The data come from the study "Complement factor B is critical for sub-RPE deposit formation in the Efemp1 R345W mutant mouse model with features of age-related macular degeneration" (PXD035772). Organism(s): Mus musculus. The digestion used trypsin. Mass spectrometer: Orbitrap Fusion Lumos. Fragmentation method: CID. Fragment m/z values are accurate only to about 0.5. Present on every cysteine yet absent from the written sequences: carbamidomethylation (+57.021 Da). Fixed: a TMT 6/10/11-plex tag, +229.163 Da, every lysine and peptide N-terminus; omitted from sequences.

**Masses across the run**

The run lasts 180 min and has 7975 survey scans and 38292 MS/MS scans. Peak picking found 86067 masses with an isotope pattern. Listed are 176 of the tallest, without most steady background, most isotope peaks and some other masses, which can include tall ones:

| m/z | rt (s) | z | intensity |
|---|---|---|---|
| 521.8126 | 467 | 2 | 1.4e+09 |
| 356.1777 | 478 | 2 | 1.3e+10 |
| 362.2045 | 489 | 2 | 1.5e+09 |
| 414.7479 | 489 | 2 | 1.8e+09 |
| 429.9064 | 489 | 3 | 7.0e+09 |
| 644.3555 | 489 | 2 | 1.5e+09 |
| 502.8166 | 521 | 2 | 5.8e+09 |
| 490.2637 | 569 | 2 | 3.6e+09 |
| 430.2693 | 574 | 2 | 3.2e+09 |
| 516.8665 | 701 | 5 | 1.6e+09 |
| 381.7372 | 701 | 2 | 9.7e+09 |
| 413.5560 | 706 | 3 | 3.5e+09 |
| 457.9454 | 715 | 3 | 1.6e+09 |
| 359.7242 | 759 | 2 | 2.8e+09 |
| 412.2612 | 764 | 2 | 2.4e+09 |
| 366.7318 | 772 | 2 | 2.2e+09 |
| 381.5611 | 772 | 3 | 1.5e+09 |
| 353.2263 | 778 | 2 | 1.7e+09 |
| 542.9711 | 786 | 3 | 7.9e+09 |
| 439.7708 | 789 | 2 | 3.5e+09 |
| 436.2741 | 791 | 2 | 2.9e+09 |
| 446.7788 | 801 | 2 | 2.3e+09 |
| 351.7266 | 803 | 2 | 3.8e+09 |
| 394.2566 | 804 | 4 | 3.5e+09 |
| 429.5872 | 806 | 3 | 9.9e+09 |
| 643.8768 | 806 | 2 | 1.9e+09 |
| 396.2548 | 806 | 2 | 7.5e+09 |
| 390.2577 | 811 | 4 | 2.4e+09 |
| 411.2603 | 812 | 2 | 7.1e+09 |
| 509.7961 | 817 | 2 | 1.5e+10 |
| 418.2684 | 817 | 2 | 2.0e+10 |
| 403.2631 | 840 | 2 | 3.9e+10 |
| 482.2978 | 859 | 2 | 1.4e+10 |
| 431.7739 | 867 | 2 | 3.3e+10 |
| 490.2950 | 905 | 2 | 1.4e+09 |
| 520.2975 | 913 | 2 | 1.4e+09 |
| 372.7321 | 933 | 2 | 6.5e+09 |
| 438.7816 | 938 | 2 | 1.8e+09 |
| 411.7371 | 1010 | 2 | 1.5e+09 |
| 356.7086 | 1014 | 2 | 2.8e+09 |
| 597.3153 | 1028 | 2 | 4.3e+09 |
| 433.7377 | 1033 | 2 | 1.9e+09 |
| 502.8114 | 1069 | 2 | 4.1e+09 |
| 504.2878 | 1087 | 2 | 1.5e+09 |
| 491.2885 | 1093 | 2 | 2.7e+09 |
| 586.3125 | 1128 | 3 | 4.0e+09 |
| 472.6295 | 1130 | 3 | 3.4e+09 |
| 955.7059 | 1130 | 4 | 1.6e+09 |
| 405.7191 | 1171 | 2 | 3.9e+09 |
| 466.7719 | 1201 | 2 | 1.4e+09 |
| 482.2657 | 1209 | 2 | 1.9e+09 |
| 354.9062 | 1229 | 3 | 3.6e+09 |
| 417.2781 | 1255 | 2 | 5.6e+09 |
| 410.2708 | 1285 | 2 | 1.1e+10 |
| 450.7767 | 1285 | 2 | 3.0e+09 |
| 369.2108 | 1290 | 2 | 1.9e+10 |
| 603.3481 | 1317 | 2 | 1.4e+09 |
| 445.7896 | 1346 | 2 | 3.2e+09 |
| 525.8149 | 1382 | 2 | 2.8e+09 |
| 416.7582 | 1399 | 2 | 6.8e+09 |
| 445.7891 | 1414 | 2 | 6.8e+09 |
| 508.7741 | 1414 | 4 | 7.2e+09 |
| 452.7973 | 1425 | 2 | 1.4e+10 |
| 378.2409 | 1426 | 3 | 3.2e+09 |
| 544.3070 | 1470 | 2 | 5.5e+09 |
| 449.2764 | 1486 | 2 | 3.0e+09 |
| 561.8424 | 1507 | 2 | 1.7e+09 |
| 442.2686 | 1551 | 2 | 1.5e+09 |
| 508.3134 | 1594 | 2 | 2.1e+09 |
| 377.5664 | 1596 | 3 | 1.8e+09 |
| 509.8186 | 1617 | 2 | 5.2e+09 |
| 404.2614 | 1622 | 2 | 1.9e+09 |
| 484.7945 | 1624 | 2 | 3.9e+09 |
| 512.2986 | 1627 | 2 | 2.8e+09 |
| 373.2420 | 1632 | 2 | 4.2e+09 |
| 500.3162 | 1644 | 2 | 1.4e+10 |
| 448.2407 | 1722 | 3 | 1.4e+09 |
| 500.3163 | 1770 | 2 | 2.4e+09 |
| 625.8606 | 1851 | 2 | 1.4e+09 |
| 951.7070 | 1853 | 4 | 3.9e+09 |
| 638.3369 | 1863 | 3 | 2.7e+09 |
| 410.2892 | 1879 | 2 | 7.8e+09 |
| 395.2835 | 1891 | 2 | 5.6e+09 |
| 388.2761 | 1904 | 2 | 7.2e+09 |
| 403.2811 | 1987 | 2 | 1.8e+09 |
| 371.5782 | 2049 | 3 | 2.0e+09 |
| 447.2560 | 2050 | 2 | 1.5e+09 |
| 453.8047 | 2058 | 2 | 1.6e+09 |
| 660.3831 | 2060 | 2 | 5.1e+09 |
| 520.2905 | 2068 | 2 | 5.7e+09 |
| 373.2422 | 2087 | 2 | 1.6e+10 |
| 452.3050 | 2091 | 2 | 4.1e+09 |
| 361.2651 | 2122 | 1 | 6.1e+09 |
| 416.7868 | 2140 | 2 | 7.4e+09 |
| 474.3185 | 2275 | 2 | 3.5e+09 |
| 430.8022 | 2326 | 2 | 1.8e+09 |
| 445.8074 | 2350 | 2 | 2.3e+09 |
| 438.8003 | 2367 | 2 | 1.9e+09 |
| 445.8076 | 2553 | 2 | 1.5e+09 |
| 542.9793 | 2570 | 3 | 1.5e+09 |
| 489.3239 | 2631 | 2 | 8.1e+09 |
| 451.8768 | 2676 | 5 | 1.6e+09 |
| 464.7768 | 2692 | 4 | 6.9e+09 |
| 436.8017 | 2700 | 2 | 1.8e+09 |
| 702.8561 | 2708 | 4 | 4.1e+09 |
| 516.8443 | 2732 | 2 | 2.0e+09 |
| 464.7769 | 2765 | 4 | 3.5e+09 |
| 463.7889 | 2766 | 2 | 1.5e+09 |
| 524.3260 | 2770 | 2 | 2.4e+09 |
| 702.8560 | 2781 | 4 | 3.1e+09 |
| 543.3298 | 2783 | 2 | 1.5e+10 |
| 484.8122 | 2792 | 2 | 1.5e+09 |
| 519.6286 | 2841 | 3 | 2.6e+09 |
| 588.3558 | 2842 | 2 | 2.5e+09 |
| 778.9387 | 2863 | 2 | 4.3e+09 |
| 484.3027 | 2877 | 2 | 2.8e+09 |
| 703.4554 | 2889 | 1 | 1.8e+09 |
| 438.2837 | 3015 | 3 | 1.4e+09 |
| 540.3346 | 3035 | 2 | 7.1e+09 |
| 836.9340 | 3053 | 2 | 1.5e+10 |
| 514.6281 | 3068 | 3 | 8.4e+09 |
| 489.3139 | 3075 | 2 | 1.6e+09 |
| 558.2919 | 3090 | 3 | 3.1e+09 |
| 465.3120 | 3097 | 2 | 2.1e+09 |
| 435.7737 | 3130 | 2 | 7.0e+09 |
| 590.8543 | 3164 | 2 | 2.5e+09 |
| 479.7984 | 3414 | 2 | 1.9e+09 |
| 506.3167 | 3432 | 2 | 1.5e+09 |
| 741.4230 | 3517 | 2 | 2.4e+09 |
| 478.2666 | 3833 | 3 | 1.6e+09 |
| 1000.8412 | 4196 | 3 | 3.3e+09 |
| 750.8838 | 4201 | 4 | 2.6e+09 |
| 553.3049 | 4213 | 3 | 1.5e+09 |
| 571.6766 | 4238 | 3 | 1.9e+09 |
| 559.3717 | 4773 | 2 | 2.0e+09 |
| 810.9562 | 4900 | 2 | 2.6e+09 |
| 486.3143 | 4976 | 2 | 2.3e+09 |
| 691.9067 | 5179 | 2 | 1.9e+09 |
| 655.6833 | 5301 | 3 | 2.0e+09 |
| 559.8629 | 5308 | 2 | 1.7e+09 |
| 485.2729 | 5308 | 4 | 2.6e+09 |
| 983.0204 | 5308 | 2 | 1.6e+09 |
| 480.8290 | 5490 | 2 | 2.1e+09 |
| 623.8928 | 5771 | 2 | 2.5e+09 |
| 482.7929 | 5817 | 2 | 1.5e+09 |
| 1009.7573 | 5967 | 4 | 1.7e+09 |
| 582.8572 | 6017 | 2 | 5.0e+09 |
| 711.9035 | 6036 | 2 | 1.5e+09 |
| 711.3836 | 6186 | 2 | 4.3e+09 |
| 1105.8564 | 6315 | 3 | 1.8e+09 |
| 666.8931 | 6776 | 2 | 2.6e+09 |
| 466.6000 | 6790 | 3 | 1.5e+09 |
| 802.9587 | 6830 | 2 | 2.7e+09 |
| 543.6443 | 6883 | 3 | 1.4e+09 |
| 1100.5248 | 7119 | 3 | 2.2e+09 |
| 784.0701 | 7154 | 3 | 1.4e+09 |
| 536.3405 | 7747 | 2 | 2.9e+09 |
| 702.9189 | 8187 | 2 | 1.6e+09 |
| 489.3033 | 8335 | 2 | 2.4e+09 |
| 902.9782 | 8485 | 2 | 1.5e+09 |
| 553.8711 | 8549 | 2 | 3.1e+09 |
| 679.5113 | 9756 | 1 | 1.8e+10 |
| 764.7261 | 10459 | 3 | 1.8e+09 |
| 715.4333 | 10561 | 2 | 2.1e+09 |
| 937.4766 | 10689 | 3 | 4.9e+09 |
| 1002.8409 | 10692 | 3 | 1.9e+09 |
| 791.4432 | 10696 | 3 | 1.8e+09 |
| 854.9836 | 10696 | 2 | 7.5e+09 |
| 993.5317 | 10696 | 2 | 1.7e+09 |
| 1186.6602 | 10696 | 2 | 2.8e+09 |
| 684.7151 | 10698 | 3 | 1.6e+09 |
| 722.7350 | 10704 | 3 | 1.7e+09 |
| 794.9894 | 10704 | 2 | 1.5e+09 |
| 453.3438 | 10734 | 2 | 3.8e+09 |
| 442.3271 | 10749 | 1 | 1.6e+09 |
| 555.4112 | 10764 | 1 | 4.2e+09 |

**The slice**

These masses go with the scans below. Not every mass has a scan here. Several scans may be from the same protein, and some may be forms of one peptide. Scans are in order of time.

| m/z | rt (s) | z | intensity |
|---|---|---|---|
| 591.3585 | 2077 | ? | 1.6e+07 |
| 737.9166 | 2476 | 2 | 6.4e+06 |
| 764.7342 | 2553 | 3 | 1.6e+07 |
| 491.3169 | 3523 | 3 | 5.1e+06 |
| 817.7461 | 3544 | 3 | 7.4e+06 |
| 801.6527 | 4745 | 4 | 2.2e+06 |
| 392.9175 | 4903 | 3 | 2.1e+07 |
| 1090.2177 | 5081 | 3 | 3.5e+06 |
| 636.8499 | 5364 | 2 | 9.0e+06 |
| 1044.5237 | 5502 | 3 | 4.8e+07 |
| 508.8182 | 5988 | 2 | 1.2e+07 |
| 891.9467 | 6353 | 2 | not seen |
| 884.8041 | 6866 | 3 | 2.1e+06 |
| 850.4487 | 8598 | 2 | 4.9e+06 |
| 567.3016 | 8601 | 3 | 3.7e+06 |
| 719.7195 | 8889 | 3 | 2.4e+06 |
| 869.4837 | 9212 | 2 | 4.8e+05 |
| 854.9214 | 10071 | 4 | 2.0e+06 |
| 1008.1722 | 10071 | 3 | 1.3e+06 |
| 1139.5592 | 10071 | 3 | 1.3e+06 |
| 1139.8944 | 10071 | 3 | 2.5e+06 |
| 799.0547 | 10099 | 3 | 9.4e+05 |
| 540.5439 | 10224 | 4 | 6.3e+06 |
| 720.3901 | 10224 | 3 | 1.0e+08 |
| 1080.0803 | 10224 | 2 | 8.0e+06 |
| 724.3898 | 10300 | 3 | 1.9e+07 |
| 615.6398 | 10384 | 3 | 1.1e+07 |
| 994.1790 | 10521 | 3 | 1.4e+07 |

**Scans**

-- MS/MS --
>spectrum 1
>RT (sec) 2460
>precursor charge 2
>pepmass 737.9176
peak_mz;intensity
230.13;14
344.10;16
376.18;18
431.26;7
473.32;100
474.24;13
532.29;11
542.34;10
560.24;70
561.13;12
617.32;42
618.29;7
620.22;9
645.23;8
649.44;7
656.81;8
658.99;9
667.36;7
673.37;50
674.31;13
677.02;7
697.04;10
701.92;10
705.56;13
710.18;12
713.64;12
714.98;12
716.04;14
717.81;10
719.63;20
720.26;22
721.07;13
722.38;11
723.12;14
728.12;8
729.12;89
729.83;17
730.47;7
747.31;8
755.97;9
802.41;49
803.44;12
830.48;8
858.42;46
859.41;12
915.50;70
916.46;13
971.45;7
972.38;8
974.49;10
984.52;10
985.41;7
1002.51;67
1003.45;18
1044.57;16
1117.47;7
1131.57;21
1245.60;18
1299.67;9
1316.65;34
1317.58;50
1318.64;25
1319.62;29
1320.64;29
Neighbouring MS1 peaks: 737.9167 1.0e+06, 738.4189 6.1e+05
Ranked matches: {"NSELGQGSPK": 0.99}
Protein: Microtubule-associated protein (Map4, A0A0G2JFH2)
Fragment assignments: 344.10 b1+ | 376.18 y1+ | 431.26 b2+ | 473.32 y2+ | 474.24 y2+ isotope | 532.29 a3+ | 542.34 y3-H2O+ or b3-H2O+ | 560.24 b3+ or y3+ | 617.32 y4+ | 618.29 y4+ isotope | 673.37 b4+ | 674.31 b4+ isotope | 729.12 p-H2O++ | 730.47 b5+ | 802.41 y6+ | 803.44 y6+ isotope | 830.48 a6+ | 858.42 b6+ | 859.41 b6+ isotope | 915.50 y7+ | 916.46 y7+ isotope | 974.49 a8+ | 984.52 b8-H2O+ | 1002.51 b8+ | 1003.45 b8+ isotope | 1044.57 y8+ | 1131.57 y9+

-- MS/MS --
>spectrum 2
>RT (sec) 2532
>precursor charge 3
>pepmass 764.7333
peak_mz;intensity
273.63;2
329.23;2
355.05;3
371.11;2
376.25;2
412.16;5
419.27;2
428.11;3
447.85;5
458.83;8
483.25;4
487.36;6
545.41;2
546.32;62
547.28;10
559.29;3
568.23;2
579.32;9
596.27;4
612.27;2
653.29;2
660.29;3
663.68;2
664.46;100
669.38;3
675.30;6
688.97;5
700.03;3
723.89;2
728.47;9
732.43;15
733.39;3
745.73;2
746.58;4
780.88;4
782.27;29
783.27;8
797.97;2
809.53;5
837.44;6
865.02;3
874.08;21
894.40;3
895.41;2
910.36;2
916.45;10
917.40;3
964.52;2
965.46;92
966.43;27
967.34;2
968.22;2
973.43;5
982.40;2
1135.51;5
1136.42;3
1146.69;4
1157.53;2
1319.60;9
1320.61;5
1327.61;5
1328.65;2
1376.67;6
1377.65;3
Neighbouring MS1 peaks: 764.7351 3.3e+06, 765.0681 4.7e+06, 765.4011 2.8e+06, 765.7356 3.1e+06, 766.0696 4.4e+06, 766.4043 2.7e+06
Ranked matches: {"VGP(ox)P(ox)GPAGAP(ox)GP(ox)AGP(ox)AGEP(ox)GK": 0.45, "VGPP(ox)GP(ox)AGAP(ox)GP(ox)AGP(ox)AGEP(ox)GK": 0.30}
Protein: Collagen alpha-2(V) chain (Col5a2, Q3U962), if the peptide is right
Fragment assignments for the first candidate: 329.23 b1+ | 376.25 y1+ | 458.83 y7++ | 487.36 y8++ | 546.32 y3+ | 547.28 y3+ isotope | 559.29 b11-H2O++ | 579.32 y10++ | 612.27 b4+ | 660.29 b13++ | 664.46 y12++ | 669.38 b5+ | 675.30 y4+ | 688.97 b14++ | 700.03 y13++ | 728.47 y14++ | 732.43 y5+ | 733.39 y5+ isotope | 780.88 b16++ | 837.44 b7+ | 865.02 b18-H2O++ | 874.08 b18++ | 894.40 b8+ | 895.41 b8+ isotope | 916.45 y7+ | 917.40 y7+ isotope | 965.46 b9+ | 966.43 b9+ isotope | 973.43 y8+ | 982.40 y20++ | 1135.51 b11+ | 1136.42 b11+ isotope | 1157.53 y10+ | 1319.60 b13+ | 1320.61 b13+ isotope | 1327.61 y12+ | 1328.65 y12+ isotope | 1376.67 b14+ | 1377.65 b14+ isotope

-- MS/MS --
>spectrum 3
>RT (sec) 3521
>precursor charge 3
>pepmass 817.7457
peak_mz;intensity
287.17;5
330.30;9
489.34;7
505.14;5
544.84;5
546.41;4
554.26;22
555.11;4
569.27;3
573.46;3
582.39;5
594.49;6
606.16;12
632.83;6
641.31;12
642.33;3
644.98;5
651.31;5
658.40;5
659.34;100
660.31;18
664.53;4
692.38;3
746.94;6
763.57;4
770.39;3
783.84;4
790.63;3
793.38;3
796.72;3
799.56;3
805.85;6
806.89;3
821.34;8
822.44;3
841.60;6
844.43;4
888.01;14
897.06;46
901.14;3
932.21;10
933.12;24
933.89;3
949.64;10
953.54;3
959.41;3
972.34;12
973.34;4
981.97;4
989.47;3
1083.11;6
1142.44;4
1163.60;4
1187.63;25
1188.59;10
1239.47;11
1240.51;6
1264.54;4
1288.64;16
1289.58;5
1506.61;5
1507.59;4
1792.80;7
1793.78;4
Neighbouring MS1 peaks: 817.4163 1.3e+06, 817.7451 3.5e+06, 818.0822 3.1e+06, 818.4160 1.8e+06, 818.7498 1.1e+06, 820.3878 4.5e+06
Ranked matches: {"GPP(ox)GPP(ox)GPP(ox)GVTGM(ox)DGQP(ox)GP(ox)K": 0.60}
Protein: Collagen alpha-1(V) chain (Col5a1, O88207), if the peptide is right
Fragment assignments: 287.17 b1+ | 330.30 y4++ | 489.34 y2+ | 546.41 y3+ | 554.26 b4+ | 555.11 b4+ isotope | 582.39 y9++ | 594.49 b11++ | 632.83 y10++ | 641.31 y4-H2O+ | 644.98 b12++ | 651.31 b5+ | 659.34 y4+ | 660.31 y4+ isotope | 746.94 b14++ | 770.39 y5-NH3+ | 793.38 a7+ | 821.34 b7+ | 822.44 b7+ isotope | 888.01 b17-H2O++ | 897.06 b17++ | 901.14 y16++ | 949.64 y17++ | 953.54 b18++ | 959.41 y7+ | 981.97 b19++ | 1083.11 y20++ | 1163.60 y9+ | 1187.63 b11+ | 1188.59 b11+ isotope | 1264.54 y10+ | 1288.64 b12+ | 1289.58 b12+ isotope | 1792.80 b17+ | 1793.78 b17+ isotope

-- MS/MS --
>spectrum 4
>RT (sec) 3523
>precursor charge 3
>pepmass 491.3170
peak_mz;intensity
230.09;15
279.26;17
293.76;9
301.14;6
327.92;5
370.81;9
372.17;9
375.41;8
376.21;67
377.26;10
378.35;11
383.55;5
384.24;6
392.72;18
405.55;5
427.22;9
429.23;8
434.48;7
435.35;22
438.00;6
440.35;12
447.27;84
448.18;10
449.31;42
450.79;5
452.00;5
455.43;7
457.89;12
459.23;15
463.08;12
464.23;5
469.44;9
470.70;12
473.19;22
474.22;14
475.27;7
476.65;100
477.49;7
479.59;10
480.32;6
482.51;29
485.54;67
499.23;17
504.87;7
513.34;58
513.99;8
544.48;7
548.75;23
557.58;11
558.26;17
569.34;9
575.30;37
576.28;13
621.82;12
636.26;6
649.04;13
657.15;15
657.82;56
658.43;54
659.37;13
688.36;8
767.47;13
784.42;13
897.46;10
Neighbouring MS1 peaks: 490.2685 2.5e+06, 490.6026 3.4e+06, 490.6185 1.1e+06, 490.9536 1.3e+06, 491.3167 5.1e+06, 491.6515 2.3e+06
Ranked matches: {"RVTPTLQAK": 0.99}
Protein: Ig delta chain C region membrane-bound form (P01882)
Fragment assignments: 293.76 b3++ | 376.21 y1+ | 377.26 y1+ isotope | 392.72 b5++ | 429.23 y2-H2O+ | 440.35 b6-H2O++ | 447.27 y2+ | 448.18 y2+ isotope | 449.31 b6++ | 485.54 p-H2O+++ | 513.34 b7++ | 548.75 b8++ | 558.26 y3-NH3+ or a3+ | 569.34 b3-NH3+ | 575.30 y3+ | 576.28 y3+ isotope | 688.36 y4+ | 784.42 b5+ | 897.46 b6+

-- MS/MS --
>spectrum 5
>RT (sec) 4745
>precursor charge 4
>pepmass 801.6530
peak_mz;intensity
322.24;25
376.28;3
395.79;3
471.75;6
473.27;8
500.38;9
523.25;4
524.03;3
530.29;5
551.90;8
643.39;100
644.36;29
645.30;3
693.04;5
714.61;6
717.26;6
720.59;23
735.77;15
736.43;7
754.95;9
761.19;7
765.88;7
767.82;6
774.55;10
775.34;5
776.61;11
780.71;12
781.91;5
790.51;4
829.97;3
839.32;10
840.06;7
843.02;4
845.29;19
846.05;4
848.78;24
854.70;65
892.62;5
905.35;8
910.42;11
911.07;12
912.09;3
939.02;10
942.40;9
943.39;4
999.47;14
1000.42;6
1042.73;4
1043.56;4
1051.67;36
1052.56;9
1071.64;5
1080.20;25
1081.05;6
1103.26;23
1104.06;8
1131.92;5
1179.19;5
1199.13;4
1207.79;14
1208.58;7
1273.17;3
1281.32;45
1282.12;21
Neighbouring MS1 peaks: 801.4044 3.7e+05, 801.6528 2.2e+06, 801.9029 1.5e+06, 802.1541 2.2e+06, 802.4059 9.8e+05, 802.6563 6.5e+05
Ranked matches: {"GNSGGDGPAGPP(ox)GERGPNGPQGPTGFP(ox)GPK": 0.60}
Protein: Collagen alpha-1(V) chain (Col5a1, O88207), if the peptide is right
Fragment assignments: 322.24 y4++ | 376.28 y1+ | 395.79 y5++ | 473.27 y2+ | 500.38 b10++ | 523.25 y8++ | 530.29 y3+ | 551.90 y9++ | 643.39 y4+ | 644.36 y4+ isotope | 693.04 y12++ | 717.26 b6+ | 735.77 y20+++ | 754.95 y21+++ | 774.55 b7+ | 776.61 b15++ | 790.51 y5+ | 905.35 y16++ | 910.42 b18++ | 939.02 b19++ | 942.40 b9+ | 943.39 b9+ isotope | 999.47 b10+ | 1000.42 b10+ isotope | 1051.67 b21++ | 1080.20 b22++ | 1103.26 y20++ | 1179.19 b24++ | 1207.79 b25++ | 1281.32 b26++

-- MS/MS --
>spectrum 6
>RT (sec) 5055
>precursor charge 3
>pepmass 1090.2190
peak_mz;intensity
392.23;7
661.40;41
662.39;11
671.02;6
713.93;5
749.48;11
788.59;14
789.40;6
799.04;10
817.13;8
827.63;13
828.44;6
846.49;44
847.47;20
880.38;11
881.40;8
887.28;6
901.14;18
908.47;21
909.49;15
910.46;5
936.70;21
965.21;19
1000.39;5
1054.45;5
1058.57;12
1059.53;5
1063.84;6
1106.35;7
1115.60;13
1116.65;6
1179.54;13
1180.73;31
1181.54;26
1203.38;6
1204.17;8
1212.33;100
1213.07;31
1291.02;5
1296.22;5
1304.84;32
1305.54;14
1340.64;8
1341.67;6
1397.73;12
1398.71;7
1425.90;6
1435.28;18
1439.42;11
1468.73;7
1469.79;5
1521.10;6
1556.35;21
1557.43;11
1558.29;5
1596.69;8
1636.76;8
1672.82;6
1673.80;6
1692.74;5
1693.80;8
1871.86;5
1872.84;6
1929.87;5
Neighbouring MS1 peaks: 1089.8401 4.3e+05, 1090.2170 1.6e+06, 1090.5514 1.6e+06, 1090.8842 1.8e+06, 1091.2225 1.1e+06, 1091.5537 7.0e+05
Ranked matches: {"GNP(ox)GSRGENGPTGAVGFAGPQGP(ox)DGQP(ox)GVK": 0.35}
Protein: Collagen alpha-2(V) chain (Col5a2, Q3U962), if the peptide is right
Fragment assignments: 671.02 y11++ | 713.93 b13++ | 749.48 b14++ | 799.04 b15++ | 827.63 b16++ | 901.14 b17++ | 936.70 b18++ | 965.21 b19++ | 1000.39 b8+ | 1058.57 y8+ | 1059.53 y8+ isotope | 1106.35 b22++ | 1115.60 y9+ | 1116.65 y9+ isotope | 1397.73 y12+ | 1425.90 y28-H2O++ | 1468.73 y13+ | 1469.79 y13+ isotope | 1596.69 b15+ | 1636.76 b16-NH3+ | 1672.82 y15+ | 1673.80 y15+ isotope | 1871.86 b18+ | 1872.84 b18+ isotope

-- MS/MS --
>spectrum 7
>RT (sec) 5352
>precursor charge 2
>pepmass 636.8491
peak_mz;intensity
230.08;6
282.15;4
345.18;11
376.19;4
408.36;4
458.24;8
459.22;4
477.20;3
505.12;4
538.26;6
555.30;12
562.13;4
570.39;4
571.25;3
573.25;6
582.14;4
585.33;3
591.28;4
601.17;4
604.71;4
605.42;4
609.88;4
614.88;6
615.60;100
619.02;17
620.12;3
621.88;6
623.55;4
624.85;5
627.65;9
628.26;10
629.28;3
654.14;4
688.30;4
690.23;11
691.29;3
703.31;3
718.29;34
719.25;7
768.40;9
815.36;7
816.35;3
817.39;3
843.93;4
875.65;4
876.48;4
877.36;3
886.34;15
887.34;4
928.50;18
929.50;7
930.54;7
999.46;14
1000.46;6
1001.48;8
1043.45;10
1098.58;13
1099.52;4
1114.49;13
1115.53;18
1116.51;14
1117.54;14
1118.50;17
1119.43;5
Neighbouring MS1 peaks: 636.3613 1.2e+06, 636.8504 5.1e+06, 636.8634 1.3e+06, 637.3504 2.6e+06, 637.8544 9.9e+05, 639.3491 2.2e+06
Ranked matches: {"DCGGVPALVR": 0.99}
Protein: Splicing regulator ARVCF (Arvcf, P98203)
Fragment assignments: 345.18 b1+ | 458.24 y4+ | 477.20 a2+ | 505.12 b2+ | 538.26 y5-NH3+ | 555.30 y5+ | 562.13 b3+ | 591.28 a4+ | 601.17 b4-H2O+ | 627.65 p-H2O++ | 718.29 b5+ | 719.25 b5+ isotope | 768.40 y8+ | 815.36 b6+ | 816.35 b6+ isotope | 886.34 b7+ | 887.34 b7+ isotope | 928.50 y9+ | 929.50 y9+ isotope | 999.46 b8+ | 1000.46 b8+ isotope | 1098.58 b9+ | 1099.52 b9+ isotope

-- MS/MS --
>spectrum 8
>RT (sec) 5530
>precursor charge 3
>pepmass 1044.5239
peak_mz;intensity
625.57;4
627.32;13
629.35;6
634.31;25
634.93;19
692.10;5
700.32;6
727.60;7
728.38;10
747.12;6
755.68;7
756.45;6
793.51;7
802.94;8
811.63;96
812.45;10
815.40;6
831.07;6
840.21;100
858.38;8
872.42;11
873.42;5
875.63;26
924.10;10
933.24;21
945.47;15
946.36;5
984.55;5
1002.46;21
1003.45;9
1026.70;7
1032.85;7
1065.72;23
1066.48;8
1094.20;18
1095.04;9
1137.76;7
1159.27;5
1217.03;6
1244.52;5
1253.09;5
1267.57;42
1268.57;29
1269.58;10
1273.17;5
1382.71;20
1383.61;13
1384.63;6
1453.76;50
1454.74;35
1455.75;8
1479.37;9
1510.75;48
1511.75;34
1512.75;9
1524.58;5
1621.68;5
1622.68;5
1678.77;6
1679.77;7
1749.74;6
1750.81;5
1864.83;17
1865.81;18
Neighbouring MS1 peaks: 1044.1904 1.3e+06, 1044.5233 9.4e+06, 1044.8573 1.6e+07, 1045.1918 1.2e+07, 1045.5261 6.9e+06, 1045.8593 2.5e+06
Ranked matches: {"GPTGSAGTSGPP(ox)GLAGPP(ox)GSP(ox)GPQGSTGPQGIR": 0.30}
Protein: Collagen alpha-2(V) chain (Col5a2, Q3U962), if the peptide is right
Fragment assignments: 627.32 y6+ | 629.35 b5+ | 634.31 y13++ | 700.32 b6+ | 728.38 y7+ | 811.63 y17++ | 815.40 y8+ | 831.07 y18-H2O++ | 840.21 y18++ | 858.38 b8+ | 872.42 y9+ | 873.42 y9+ isotope | 875.63 y19++ | 924.10 b20-H2O++ | 933.24 b20++ | 945.47 b9+ | 946.36 b9+ isotope | 984.55 b10-H2O+ | 1002.46 b10+ | 1003.45 b10+ isotope | 1065.72 y23++ | 1094.20 y24++ | 1137.76 y25++ | 1159.27 b25++ | 1217.03 y27++ | 1253.09 b27++ | 1267.57 y13+ | 1268.57 y13+ isotope | 1382.71 b14+ | 1383.61 b14+ isotope | 1453.76 b15+ | 1454.74 b15+ isotope | 1479.37 b32++ | 1510.75 b16+ | 1511.75 b16+ isotope | 1524.58 y16+ | 1621.68 y17+ | 1622.68 y17+ isotope | 1678.77 y18+ | 1679.77 y18+ isotope | 1749.74 y19+ | 1750.81 y19+ isotope | 1864.83 b20+ | 1865.81 b20+ isotope

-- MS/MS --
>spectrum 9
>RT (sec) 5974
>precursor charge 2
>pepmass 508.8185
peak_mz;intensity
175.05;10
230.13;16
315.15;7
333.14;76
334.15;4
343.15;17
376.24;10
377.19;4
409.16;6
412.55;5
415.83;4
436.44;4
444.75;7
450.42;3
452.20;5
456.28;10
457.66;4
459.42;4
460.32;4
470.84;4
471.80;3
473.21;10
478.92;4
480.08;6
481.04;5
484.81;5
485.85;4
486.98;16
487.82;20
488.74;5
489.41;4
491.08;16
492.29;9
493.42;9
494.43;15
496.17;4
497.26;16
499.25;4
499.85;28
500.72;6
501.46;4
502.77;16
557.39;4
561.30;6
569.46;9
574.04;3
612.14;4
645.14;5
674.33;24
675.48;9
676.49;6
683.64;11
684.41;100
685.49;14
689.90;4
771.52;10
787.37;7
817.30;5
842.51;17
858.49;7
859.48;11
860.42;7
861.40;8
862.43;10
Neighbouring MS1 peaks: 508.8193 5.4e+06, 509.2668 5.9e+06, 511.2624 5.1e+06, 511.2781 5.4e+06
Ranked matches: {"LILDSAR": 0.95}
Protein: Transketolase (Tkt, P40142)
Fragment assignments: 175.05 y1+ | 333.14 y3+ | 343.15 b1+ | 456.28 b2+ | 499.85 p-H2O++ | 561.30 y5+ | 569.46 b3+ | 674.33 y6+ | 675.48 y6+ isotope | 684.41 b4+ | 685.49 b4+ isotope | 771.52 b5+ | 842.51 b6+

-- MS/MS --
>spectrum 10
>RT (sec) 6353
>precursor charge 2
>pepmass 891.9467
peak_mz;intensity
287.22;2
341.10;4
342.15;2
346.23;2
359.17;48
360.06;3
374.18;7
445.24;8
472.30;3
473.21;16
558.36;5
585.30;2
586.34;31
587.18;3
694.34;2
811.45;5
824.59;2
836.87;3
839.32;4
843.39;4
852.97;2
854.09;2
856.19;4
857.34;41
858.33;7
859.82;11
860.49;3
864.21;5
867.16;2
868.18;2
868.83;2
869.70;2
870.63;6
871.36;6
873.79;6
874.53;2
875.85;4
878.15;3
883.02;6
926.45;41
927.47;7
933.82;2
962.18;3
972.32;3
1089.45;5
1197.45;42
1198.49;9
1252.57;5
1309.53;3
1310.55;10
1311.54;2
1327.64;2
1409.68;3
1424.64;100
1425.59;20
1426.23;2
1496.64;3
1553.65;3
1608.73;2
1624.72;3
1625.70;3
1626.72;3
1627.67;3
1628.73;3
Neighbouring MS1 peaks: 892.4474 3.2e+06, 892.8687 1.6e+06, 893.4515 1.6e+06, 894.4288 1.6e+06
Ranked matches: {"GSVLPQDYYGDPSR": 0.99}
Protein: Isoform 2 of C-terminal-binding protein 2 (Ctbp2, P56546-2) (or a close relative)
Fragment assignments: 287.22 b1+ | 341.10 y3-H2O+ | 346.23 a2+ | 359.17 y3+ | 360.06 y3+ isotope | 374.18 b2+ | 445.24 a3+ | 473.21 b3+ | 558.36 a4+ | 586.34 b4+ | 587.18 b4+ isotope | 694.34 y6+ | 811.45 b6+ | 839.32 y7-H2O+ | 857.34 y7+ | 858.33 y7+ isotope | 883.02 p-H2O++ | 926.45 b7+ | 927.47 b7+ isotope | 972.32 y8+ | 1089.45 b8+ | 1197.45 y10+ | 1198.49 y10+ isotope | 1252.57 b9+ | 1309.53 b10+ | 1310.55 y11+ | 1311.54 y11+ isotope | 1409.68 y12+ | 1424.64 b11+ | 1425.59 b11+ isotope | 1496.64 y13+ | 1608.73 b13+

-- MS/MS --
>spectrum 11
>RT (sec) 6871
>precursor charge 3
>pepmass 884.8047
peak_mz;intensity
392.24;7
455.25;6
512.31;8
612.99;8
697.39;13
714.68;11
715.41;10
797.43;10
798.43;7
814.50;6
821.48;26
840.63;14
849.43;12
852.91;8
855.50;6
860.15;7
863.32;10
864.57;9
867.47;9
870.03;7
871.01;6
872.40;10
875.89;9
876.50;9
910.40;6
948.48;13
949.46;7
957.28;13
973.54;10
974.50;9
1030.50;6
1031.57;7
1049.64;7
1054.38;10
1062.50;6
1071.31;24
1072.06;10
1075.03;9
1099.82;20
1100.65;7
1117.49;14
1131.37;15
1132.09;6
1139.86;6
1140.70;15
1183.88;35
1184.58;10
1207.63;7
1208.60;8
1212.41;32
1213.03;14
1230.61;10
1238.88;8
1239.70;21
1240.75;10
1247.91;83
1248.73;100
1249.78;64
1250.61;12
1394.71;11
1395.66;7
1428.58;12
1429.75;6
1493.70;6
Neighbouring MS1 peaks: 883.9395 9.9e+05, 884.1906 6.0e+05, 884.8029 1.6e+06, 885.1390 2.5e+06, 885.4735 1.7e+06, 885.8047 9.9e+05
Ranked matches: {"GPAGPMGLTGRP(ox)GPMGP(ox)P(ox)GSGGLK": 0.65}
Protein: Collagen alpha-1(V) chain (Col5a1, O88207), if the peptide is right
Fragment assignments: 455.25 b3+ | 512.31 b4+ | 612.99 b11++ | 714.68 y20+++ or y13++ | 797.43 b7+ | 821.48 y15++ | 840.63 b16++ | 872.40 y16++ | 910.40 b8+ | 957.28 y18++ | 973.54 y8+ | 1030.50 y9+ | 1054.38 b21++ | 1071.31 y20++ | 1099.82 y21++ | 1183.88 y23++ | 1207.63 b11-NH3+ | 1394.71 b13+ | 1395.66 b13+ isotope | 1428.58 y13+ | 1429.75 y13+ isotope

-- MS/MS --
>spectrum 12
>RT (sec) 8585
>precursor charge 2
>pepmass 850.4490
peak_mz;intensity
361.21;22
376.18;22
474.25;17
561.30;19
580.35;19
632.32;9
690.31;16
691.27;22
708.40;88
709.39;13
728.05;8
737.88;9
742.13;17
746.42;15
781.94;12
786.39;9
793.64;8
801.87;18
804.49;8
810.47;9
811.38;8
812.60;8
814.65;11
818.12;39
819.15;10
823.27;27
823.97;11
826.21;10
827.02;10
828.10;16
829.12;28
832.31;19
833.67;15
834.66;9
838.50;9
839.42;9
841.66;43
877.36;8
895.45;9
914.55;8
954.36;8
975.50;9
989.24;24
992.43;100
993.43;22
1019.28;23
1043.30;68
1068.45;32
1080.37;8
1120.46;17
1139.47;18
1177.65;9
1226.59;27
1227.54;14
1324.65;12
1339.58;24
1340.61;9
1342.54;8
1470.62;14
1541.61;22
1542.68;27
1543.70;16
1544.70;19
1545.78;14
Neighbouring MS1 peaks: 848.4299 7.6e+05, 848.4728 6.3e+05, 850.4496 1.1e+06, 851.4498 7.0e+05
Ranked matches: {"MLSANMDQGFK": 0.99}
Protein: Very long-chain specific acyl-CoA dehydrogenase, mitochondrial (Acadvl, P50544)
Fragment assignments: 361.21 b1+ | 376.18 y1+ | 474.25 b2+ | 561.30 b3+ | 580.35 y3+ | 632.32 b4+ | 690.31 y4-H2O+ | 708.40 y4+ | 709.39 y4+ isotope | 746.42 b5+ | 823.27 y5+ | 841.66 p-H2O++ | 877.36 b6+ | 954.36 y6+ | 975.50 b7-NH3+ | 992.43 b7+ | 993.43 b7+ isotope | 1068.45 y7+ | 1120.46 b8+ | 1139.47 y8+ | 1177.65 b9+ | 1226.59 y9+ | 1227.54 y9+ isotope | 1324.65 b10+ | 1339.58 y10+ | 1340.61 y10+ isotope

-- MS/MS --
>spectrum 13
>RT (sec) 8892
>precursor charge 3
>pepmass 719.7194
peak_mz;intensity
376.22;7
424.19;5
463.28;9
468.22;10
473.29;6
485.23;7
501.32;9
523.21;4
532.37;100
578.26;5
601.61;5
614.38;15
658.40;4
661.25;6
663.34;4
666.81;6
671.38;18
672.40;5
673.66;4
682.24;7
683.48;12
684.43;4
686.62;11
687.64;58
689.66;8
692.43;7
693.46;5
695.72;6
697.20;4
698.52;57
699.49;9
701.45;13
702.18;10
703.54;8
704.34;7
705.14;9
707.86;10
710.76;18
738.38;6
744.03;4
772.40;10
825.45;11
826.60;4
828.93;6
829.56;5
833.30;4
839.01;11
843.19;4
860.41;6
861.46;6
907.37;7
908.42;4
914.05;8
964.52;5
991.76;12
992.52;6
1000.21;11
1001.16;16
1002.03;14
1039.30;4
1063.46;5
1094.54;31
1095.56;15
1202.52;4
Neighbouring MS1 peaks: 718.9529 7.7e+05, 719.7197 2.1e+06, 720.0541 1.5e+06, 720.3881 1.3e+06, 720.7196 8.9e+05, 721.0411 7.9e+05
Ranked matches: {"TGLLGPGPGDGCFTLPGRR": 0.99}
Protein: Splicing regulator ARVCF (Arvcf, P98203)
Fragment assignments: 468.22 y4-NH3+ | 473.29 a3+ | 485.23 y4+ | 501.32 b3+ | 532.37 y9++ | 614.38 b4+ | 666.81 y12++ | 671.38 b5+ | 672.40 b5+ isotope | 744.03 y14++ | 772.40 y15++ | 825.45 b7+ | 826.60 b7+ isotope | 828.93 y16++ | 1063.46 y9+ | 1094.54 b10+ | 1095.56 b10+ isotope

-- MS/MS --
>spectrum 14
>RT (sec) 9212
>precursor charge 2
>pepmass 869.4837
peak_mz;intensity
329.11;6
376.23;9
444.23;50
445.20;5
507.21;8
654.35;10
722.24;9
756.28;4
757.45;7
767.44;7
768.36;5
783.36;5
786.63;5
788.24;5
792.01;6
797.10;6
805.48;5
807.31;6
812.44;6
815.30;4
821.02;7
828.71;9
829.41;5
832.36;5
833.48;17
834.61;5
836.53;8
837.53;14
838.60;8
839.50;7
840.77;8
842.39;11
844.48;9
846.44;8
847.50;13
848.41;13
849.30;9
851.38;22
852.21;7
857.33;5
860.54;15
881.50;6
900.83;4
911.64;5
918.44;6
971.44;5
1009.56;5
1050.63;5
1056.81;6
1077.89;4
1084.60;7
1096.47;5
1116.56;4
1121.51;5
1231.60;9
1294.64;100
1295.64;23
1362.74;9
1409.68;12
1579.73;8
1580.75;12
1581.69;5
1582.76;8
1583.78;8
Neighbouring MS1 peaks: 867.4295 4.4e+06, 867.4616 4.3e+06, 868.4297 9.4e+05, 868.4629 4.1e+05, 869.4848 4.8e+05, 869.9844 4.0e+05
Ranked matches: {"VDPTSQNLFMK": 0.99}
Protein: SH3 and PX domain-containing protein 2B (Sh3pxd2b, A2AAY5)
Fragment assignments: 329.11 b1+ | 376.23 y1+ | 444.23 b2+ | 445.20 b2+ isotope | 507.21 y2+ | 654.35 y3+ | 767.44 y4+ | 829.41 a6+ | 857.33 b6+ | 860.54 p-H2O++ | 881.50 y5+ | 971.44 b7+ | 1009.56 y6+ | 1084.60 b8+ | 1096.47 y7+ | 1231.60 b9+ | 1294.64 y9+ | 1295.64 y9+ isotope | 1362.74 b10+ | 1409.68 y10+

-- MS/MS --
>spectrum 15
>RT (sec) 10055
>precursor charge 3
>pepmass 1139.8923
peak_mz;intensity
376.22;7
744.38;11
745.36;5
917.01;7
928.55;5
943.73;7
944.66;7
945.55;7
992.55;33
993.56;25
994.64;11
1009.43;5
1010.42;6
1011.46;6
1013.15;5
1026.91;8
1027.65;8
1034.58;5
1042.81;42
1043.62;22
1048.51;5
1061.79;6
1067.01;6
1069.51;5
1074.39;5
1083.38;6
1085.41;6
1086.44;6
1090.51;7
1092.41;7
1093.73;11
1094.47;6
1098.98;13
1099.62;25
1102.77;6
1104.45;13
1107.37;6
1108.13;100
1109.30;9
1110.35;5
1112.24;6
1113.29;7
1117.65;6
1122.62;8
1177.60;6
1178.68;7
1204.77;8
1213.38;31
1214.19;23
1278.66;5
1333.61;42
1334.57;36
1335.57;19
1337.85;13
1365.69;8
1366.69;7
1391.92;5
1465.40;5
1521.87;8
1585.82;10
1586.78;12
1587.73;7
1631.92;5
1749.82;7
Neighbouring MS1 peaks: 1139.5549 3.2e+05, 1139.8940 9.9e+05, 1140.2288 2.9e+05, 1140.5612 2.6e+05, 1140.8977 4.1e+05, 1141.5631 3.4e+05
Ranked matches: unknown

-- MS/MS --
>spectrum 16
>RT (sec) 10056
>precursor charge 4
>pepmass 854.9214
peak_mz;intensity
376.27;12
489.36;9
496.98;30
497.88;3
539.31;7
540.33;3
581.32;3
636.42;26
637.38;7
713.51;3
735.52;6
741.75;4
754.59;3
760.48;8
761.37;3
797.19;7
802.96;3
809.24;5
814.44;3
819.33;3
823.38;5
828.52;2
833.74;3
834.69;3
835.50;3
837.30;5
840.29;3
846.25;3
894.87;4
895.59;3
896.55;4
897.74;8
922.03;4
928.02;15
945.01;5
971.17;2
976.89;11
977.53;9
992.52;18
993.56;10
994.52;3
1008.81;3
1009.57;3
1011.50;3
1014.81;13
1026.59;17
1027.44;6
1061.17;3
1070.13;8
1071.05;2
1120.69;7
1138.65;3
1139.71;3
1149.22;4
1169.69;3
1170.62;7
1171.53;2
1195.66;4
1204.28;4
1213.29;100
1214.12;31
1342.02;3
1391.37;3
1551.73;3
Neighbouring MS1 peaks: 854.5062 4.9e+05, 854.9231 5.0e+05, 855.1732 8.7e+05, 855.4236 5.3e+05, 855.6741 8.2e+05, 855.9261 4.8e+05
Ranked matches: {"TQLGDCSGIGDPTHYGYSTGQPCVFIK": 0.98}
Protein: Sodium/potassium-transporting ATPase subunit beta-2 (Atp1b2, P14231)
Fragment assignments: 376.27 y1+ | 489.36 y2+ | 496.98 y6++ | 636.42 y3+ | 637.38 y3+ isotope | 735.52 y4+ | 895.59 y5+ | 945.01 b16++ | 992.52 y6+ | 993.56 y6+ isotope | 1026.59 b17++ | 1070.13 b18++ | 1149.22 b20++ | 1213.29 b21++ | 1391.37 b24++

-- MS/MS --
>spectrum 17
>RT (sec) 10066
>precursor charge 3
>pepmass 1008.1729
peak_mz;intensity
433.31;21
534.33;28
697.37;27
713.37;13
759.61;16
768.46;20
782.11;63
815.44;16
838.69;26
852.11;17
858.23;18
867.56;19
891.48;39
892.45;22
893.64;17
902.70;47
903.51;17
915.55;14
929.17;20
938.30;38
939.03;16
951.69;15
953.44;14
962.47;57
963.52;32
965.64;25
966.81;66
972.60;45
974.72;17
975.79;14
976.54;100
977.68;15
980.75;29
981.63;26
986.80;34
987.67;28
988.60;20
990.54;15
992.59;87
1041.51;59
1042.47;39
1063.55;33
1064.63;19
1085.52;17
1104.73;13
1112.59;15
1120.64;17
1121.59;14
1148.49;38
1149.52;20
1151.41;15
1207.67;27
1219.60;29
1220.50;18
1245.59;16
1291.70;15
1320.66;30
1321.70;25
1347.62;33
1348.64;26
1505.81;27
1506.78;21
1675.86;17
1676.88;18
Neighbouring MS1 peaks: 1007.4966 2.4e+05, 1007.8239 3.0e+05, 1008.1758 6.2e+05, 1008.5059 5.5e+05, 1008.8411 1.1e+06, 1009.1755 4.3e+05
Ranked matches: {"QAFTDVATGSLGQGLGAACGM(diox)AYTGK": 0.90}
Protein: Transketolase (Tkt, P40142)
Fragment assignments: 433.31 y2+ | 534.33 y3+ | 697.37 y4+ | 759.61 y13++ | 768.46 y5+ | 782.11 b14++ | 838.69 b15++ | 852.11 y15++ | 891.48 b6+ | 892.45 b6+ isotope | 902.70 b17++ | 929.17 b18-H2O++ | 938.30 b18++ | 962.47 b7+ | 963.52 b7+ isotope | 980.75 y18++ | 1063.55 b8+ | 1064.63 b8+ isotope | 1120.64 b9+ | 1121.59 b9+ isotope | 1148.49 y8+ | 1149.52 y8+ isotope | 1207.67 b10+ | 1219.60 y9+ | 1220.50 y9+ isotope | 1320.66 b11+ | 1321.70 b11+ isotope | 1347.62 y11+ | 1348.64 y11+ isotope | 1505.81 b13+ | 1506.78 b13+ isotope | 1675.86 b15+ | 1676.88 b15+ isotope

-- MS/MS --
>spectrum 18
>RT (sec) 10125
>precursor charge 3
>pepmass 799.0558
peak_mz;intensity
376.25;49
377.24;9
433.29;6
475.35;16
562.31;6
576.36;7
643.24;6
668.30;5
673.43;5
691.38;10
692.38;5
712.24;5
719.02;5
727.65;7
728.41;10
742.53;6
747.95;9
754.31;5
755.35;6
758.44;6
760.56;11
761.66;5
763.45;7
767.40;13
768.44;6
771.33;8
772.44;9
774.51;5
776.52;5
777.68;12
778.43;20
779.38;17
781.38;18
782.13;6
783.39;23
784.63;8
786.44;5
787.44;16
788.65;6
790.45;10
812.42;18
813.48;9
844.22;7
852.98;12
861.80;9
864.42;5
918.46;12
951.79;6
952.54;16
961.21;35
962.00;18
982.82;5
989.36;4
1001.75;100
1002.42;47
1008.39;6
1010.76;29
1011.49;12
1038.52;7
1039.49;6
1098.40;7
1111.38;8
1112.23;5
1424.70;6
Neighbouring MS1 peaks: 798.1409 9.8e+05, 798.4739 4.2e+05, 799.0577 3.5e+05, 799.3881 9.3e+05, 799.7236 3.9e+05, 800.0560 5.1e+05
Ranked matches: {"YQFGSPEWDDYSDTVK": 0.99}
Protein: Phosphorylase b kinase gamma catalytic chain, skeletal muscle/heart isoform (Phkg1, P07934)
Fragment assignments: 376.25 y1+ | 377.24 y1+ isotope | 475.35 y2+ | 576.36 y3+ | 668.30 b3+ | 673.43 y4-H2O+ | 691.38 y4+ | 692.38 y4+ isotope | 778.43 y5+ | 783.39 y11-H2O++ | 812.42 b5+ | 813.48 b5+ isotope | 852.98 b12++ | 864.42 y13++ | 961.21 b14++ | 1002.42 y15++ | 1010.76 b15++

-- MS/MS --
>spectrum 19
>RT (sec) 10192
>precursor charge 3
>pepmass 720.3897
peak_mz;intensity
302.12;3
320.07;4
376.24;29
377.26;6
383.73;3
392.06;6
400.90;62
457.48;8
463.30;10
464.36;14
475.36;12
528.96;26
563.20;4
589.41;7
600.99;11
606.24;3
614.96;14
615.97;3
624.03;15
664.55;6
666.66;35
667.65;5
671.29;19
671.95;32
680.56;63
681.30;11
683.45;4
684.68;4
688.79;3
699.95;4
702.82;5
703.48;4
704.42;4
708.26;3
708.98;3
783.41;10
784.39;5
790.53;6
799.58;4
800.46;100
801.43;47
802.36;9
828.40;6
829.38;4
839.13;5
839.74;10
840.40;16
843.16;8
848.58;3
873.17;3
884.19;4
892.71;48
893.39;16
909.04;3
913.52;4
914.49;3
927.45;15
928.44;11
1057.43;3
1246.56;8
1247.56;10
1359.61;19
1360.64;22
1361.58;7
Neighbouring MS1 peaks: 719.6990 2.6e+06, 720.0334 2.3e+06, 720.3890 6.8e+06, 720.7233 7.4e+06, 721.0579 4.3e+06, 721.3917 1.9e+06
Ranked matches: {"NSSYFVEW(kyn)IPNNVK": 0.90}
Protein: Tubulin beta-3 chain (Tubb3, Q9ERD7) (or a close relative)
Fragment assignments: 376.24 y1+ | 377.26 y1+ isotope | 400.90 y5++ | 464.36 b6++ | 475.36 y2+ | 528.96 b7++ | 589.41 y3+ | 614.96 b8-H2O++ | 624.03 b8++ | 666.66 y9++ | 671.29 b9-H2O++ | 680.56 b9++ | 681.30 b4+ | 703.48 y4+ | 783.41 y5-NH3+ | 784.39 y5-NH3+ isotope | 800.46 y5+ | 801.43 y5+ isotope | 828.40 b5+ | 829.38 b5+ isotope | 892.71 b13++ | 913.52 y6+ | 914.49 y6+ isotope | 927.45 b6+ | 928.44 b6+ isotope | 1246.56 b8+ | 1359.61 b9+

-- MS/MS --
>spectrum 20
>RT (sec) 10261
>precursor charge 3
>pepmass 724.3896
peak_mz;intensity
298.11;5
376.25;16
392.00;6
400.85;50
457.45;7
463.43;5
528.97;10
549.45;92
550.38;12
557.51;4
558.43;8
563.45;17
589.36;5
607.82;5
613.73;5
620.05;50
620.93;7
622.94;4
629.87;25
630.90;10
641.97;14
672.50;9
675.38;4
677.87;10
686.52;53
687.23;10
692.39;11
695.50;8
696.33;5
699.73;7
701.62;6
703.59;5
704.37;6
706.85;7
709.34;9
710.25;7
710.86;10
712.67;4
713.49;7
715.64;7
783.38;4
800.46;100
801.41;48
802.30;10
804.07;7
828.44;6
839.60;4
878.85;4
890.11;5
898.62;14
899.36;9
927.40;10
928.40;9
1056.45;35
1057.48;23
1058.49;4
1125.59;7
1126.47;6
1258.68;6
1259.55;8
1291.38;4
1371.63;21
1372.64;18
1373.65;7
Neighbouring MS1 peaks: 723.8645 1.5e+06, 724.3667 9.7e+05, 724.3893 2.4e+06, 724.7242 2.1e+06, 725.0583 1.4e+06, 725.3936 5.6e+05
Compared with scan 19, this peptide measures about 12.00 Da heavier. Shared peaks include that scan's b5+, b6+, b7++, y1+, y3+, y5+ and y5++. Moved by the same mass, divided by the ion's charge: that scan's b8+ to 1258.68, b8++ to 629.87, b9+ to 1371.63, b9++ to 686.52, b13++ to 898.62.
Ranked matches: {"NSSYFVEW(ox)IPNNVK": 0.90}
Protein: Tubulin beta-3 chain (Tubb3, Q9ERD7) (or a close relative)
Fragment assignments: 376.25 y1+ | 400.85 y5++ | 528.97 b7++ | 558.43 y7++ | 589.36 y3+ | 622.94 y8++ | 629.87 b8++ | 672.50 y9++ | 686.52 b9++ | 800.46 y5+ | 801.41 y5+ isotope | 828.44 b5+ | 898.62 b13++ | 899.36 a6+ | 927.40 b6+ | 1056.45 b7+ | 1057.48 b7+ isotope | 1258.68 b8+ | 1371.63 b9+ | 1372.64 b9+ isotope

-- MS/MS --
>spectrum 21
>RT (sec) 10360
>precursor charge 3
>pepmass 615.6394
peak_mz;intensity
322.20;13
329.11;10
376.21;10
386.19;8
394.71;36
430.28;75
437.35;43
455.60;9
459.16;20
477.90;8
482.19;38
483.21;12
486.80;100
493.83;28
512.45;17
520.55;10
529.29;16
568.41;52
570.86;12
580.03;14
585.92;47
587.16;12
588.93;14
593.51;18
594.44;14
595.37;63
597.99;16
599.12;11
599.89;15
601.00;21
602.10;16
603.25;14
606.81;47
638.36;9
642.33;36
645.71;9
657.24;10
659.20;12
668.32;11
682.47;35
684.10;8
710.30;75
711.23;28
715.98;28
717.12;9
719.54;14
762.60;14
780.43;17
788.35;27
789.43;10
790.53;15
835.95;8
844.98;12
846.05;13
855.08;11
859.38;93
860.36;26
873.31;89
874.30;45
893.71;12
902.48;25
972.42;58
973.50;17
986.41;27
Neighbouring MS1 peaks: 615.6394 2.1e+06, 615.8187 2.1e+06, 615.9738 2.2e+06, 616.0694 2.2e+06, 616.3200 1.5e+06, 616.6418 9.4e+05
Ranked matches: {"SIDNEALYDICFR": 0.99}
Protein: Tubulin beta-2A chain (Tubb2a, Q7TMM9)
Fragment assignments: 322.20 y2+ | 430.28 b2+ or b6++ | 437.35 y6++ | 477.90 b7-H2O++ | 482.19 y3+ | 483.21 y3+ isotope | 486.80 b7++ | 493.83 y7++ | 529.29 y8++ | 568.41 b8++ | 595.37 y4+ | 682.47 b10++ | 710.30 y5+ | 711.23 y5+ isotope | 762.60 b11++ | 788.35 b5+ | 789.43 b5+ isotope | 835.95 b12++ | 859.38 b6+ | 860.36 b6+ isotope | 873.31 y6+ | 874.30 y6+ isotope | 972.42 b7+ | 973.50 b7+ isotope | 986.41 y7+

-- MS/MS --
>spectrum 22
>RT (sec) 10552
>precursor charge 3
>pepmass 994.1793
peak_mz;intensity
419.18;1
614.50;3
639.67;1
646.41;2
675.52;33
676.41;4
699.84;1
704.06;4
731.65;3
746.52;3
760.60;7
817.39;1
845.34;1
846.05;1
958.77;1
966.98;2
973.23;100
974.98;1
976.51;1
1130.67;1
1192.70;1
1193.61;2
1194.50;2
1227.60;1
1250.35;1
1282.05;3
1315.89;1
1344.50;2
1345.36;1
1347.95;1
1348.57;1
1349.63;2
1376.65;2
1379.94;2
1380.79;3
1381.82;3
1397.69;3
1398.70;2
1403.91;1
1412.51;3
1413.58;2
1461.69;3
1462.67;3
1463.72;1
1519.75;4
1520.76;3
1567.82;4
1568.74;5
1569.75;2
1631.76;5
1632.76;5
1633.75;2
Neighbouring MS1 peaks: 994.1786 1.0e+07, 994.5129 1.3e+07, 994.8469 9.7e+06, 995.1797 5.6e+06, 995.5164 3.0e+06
Ranked matches: {"GPP(ox)GRP(ox)GLP(ox)GADGLP(ox)GPP(ox)GTM(ox)LMLPFR": 0.30}
Protein: Collagen alpha-1(V) chain (Col5a1, O88207) (or a close relative), if the peptide is right
Fragment assignments: 675.52 b12++ | 704.06 b13++ | 731.65 y13++ | 760.60 b14++ | 1282.05 b24++ | 1461.69 y13+ | 1462.67 y13+ isotope | 1519.75 b14+ | 1520.76 b14+ isotope | 1631.76 y15+

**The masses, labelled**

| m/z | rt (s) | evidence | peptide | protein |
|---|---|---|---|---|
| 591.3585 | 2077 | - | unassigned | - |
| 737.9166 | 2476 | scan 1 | NSELGQGSPK | Map4 |
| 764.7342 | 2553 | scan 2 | VGP(ox)P(ox)GPAGAP(ox)GP(ox)AGP(ox)AGEP(ox)GK (only a guess) | Col5a2, if the peptide is right |
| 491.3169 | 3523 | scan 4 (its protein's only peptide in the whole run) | RVTPTLQAK | Ig delta chain C region membrane-bound form (P01882) (rests on one peptide) |
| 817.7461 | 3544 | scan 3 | GPP(ox)GPP(ox)GPP(ox)GVTGM(ox)DGQP(ox)GP(ox)K (uncertain) | Col5a1, if the peptide is right |
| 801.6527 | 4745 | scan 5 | GNSGGDGPAGPP(ox)GERGPNGPQGPTGFP(ox)GPK (uncertain) | Col5a1, if the peptide is right |
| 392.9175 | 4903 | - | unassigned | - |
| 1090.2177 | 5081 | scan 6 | GNP(ox)GSRGENGPTGAVGFAGPQGP(ox)DGQP(ox)GVK (only a guess) | Col5a2, if the peptide is right |
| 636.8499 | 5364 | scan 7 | DCGGVPALVR | Arvcf |
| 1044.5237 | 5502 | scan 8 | GPTGSAGTSGPP(ox)GLAGPP(ox)GSP(ox)GPQGSTGPQGIR (only a guess) | Col5a2, if the peptide is right |
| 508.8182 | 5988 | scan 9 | LILDSAR | Tkt |
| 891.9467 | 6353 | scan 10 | GSVLPQDYYGDPSR | Ctbp2 (or a close relative) |
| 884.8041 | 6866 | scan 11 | GPAGPMGLTGRP(ox)GPMGP(ox)P(ox)GSGGLK (uncertain) | Col5a1, if the peptide is right |
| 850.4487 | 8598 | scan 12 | MLSANMDQGFK | Acadvl |
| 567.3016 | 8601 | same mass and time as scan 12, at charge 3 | MLSANMDQGFK | Acadvl |
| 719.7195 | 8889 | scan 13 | TGLLGPGPGDGCFTLPGRR | Arvcf |
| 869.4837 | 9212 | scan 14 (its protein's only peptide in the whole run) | VDPTSQNLFMK | Sh3pxd2b (rests on one peptide) |
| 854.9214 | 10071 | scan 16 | TQLGDCSGIGDPTHYGYSTGQPCVFIK | Atp1b2 |
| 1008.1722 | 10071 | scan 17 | QAFTDVATGSLGQGLGAACGM(diox)AYTGK | Tkt |
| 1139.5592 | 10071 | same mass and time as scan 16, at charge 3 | TQLGDCSGIGDPTHYGYSTGQPCVFIK | Atp1b2 |
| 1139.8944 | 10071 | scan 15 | unassigned | - |
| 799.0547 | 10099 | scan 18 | YQFGSPEWDDYSDTVK | Phkg1 |
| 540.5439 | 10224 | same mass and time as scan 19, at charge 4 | NSSYFVEW(kyn)IPNNVK | Tubb3 (or a close relative) |
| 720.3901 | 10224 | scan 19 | NSSYFVEW(kyn)IPNNVK | Tubb3 (or a close relative) |
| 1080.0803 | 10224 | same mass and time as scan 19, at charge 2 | NSSYFVEW(kyn)IPNNVK | Tubb3 (or a close relative) |
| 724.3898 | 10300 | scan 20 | NSSYFVEW(ox)IPNNVK | Tubb3 (or a close relative) |
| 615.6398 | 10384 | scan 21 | SIDNEALYDICFR | Tubb2a |
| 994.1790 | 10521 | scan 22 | GPP(ox)GRP(ox)GLP(ox)GADGLP(ox)GPP(ox)GTM(ox)LMLPFR (only a guess) | Col5a1 (or a close relative), if the peptide is right |

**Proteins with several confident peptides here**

- Scans 7 and 13: 2 peptides of Splicing regulator ARVCF (Arvcf, P98203). These scans cover residues 217-235 and 443-452 of its 962 residues.
- Scans 9 and 17: 2 peptides of Transketolase (Tkt, P40142). These scans cover residues 115-140 and 544-550 of its 623 residues.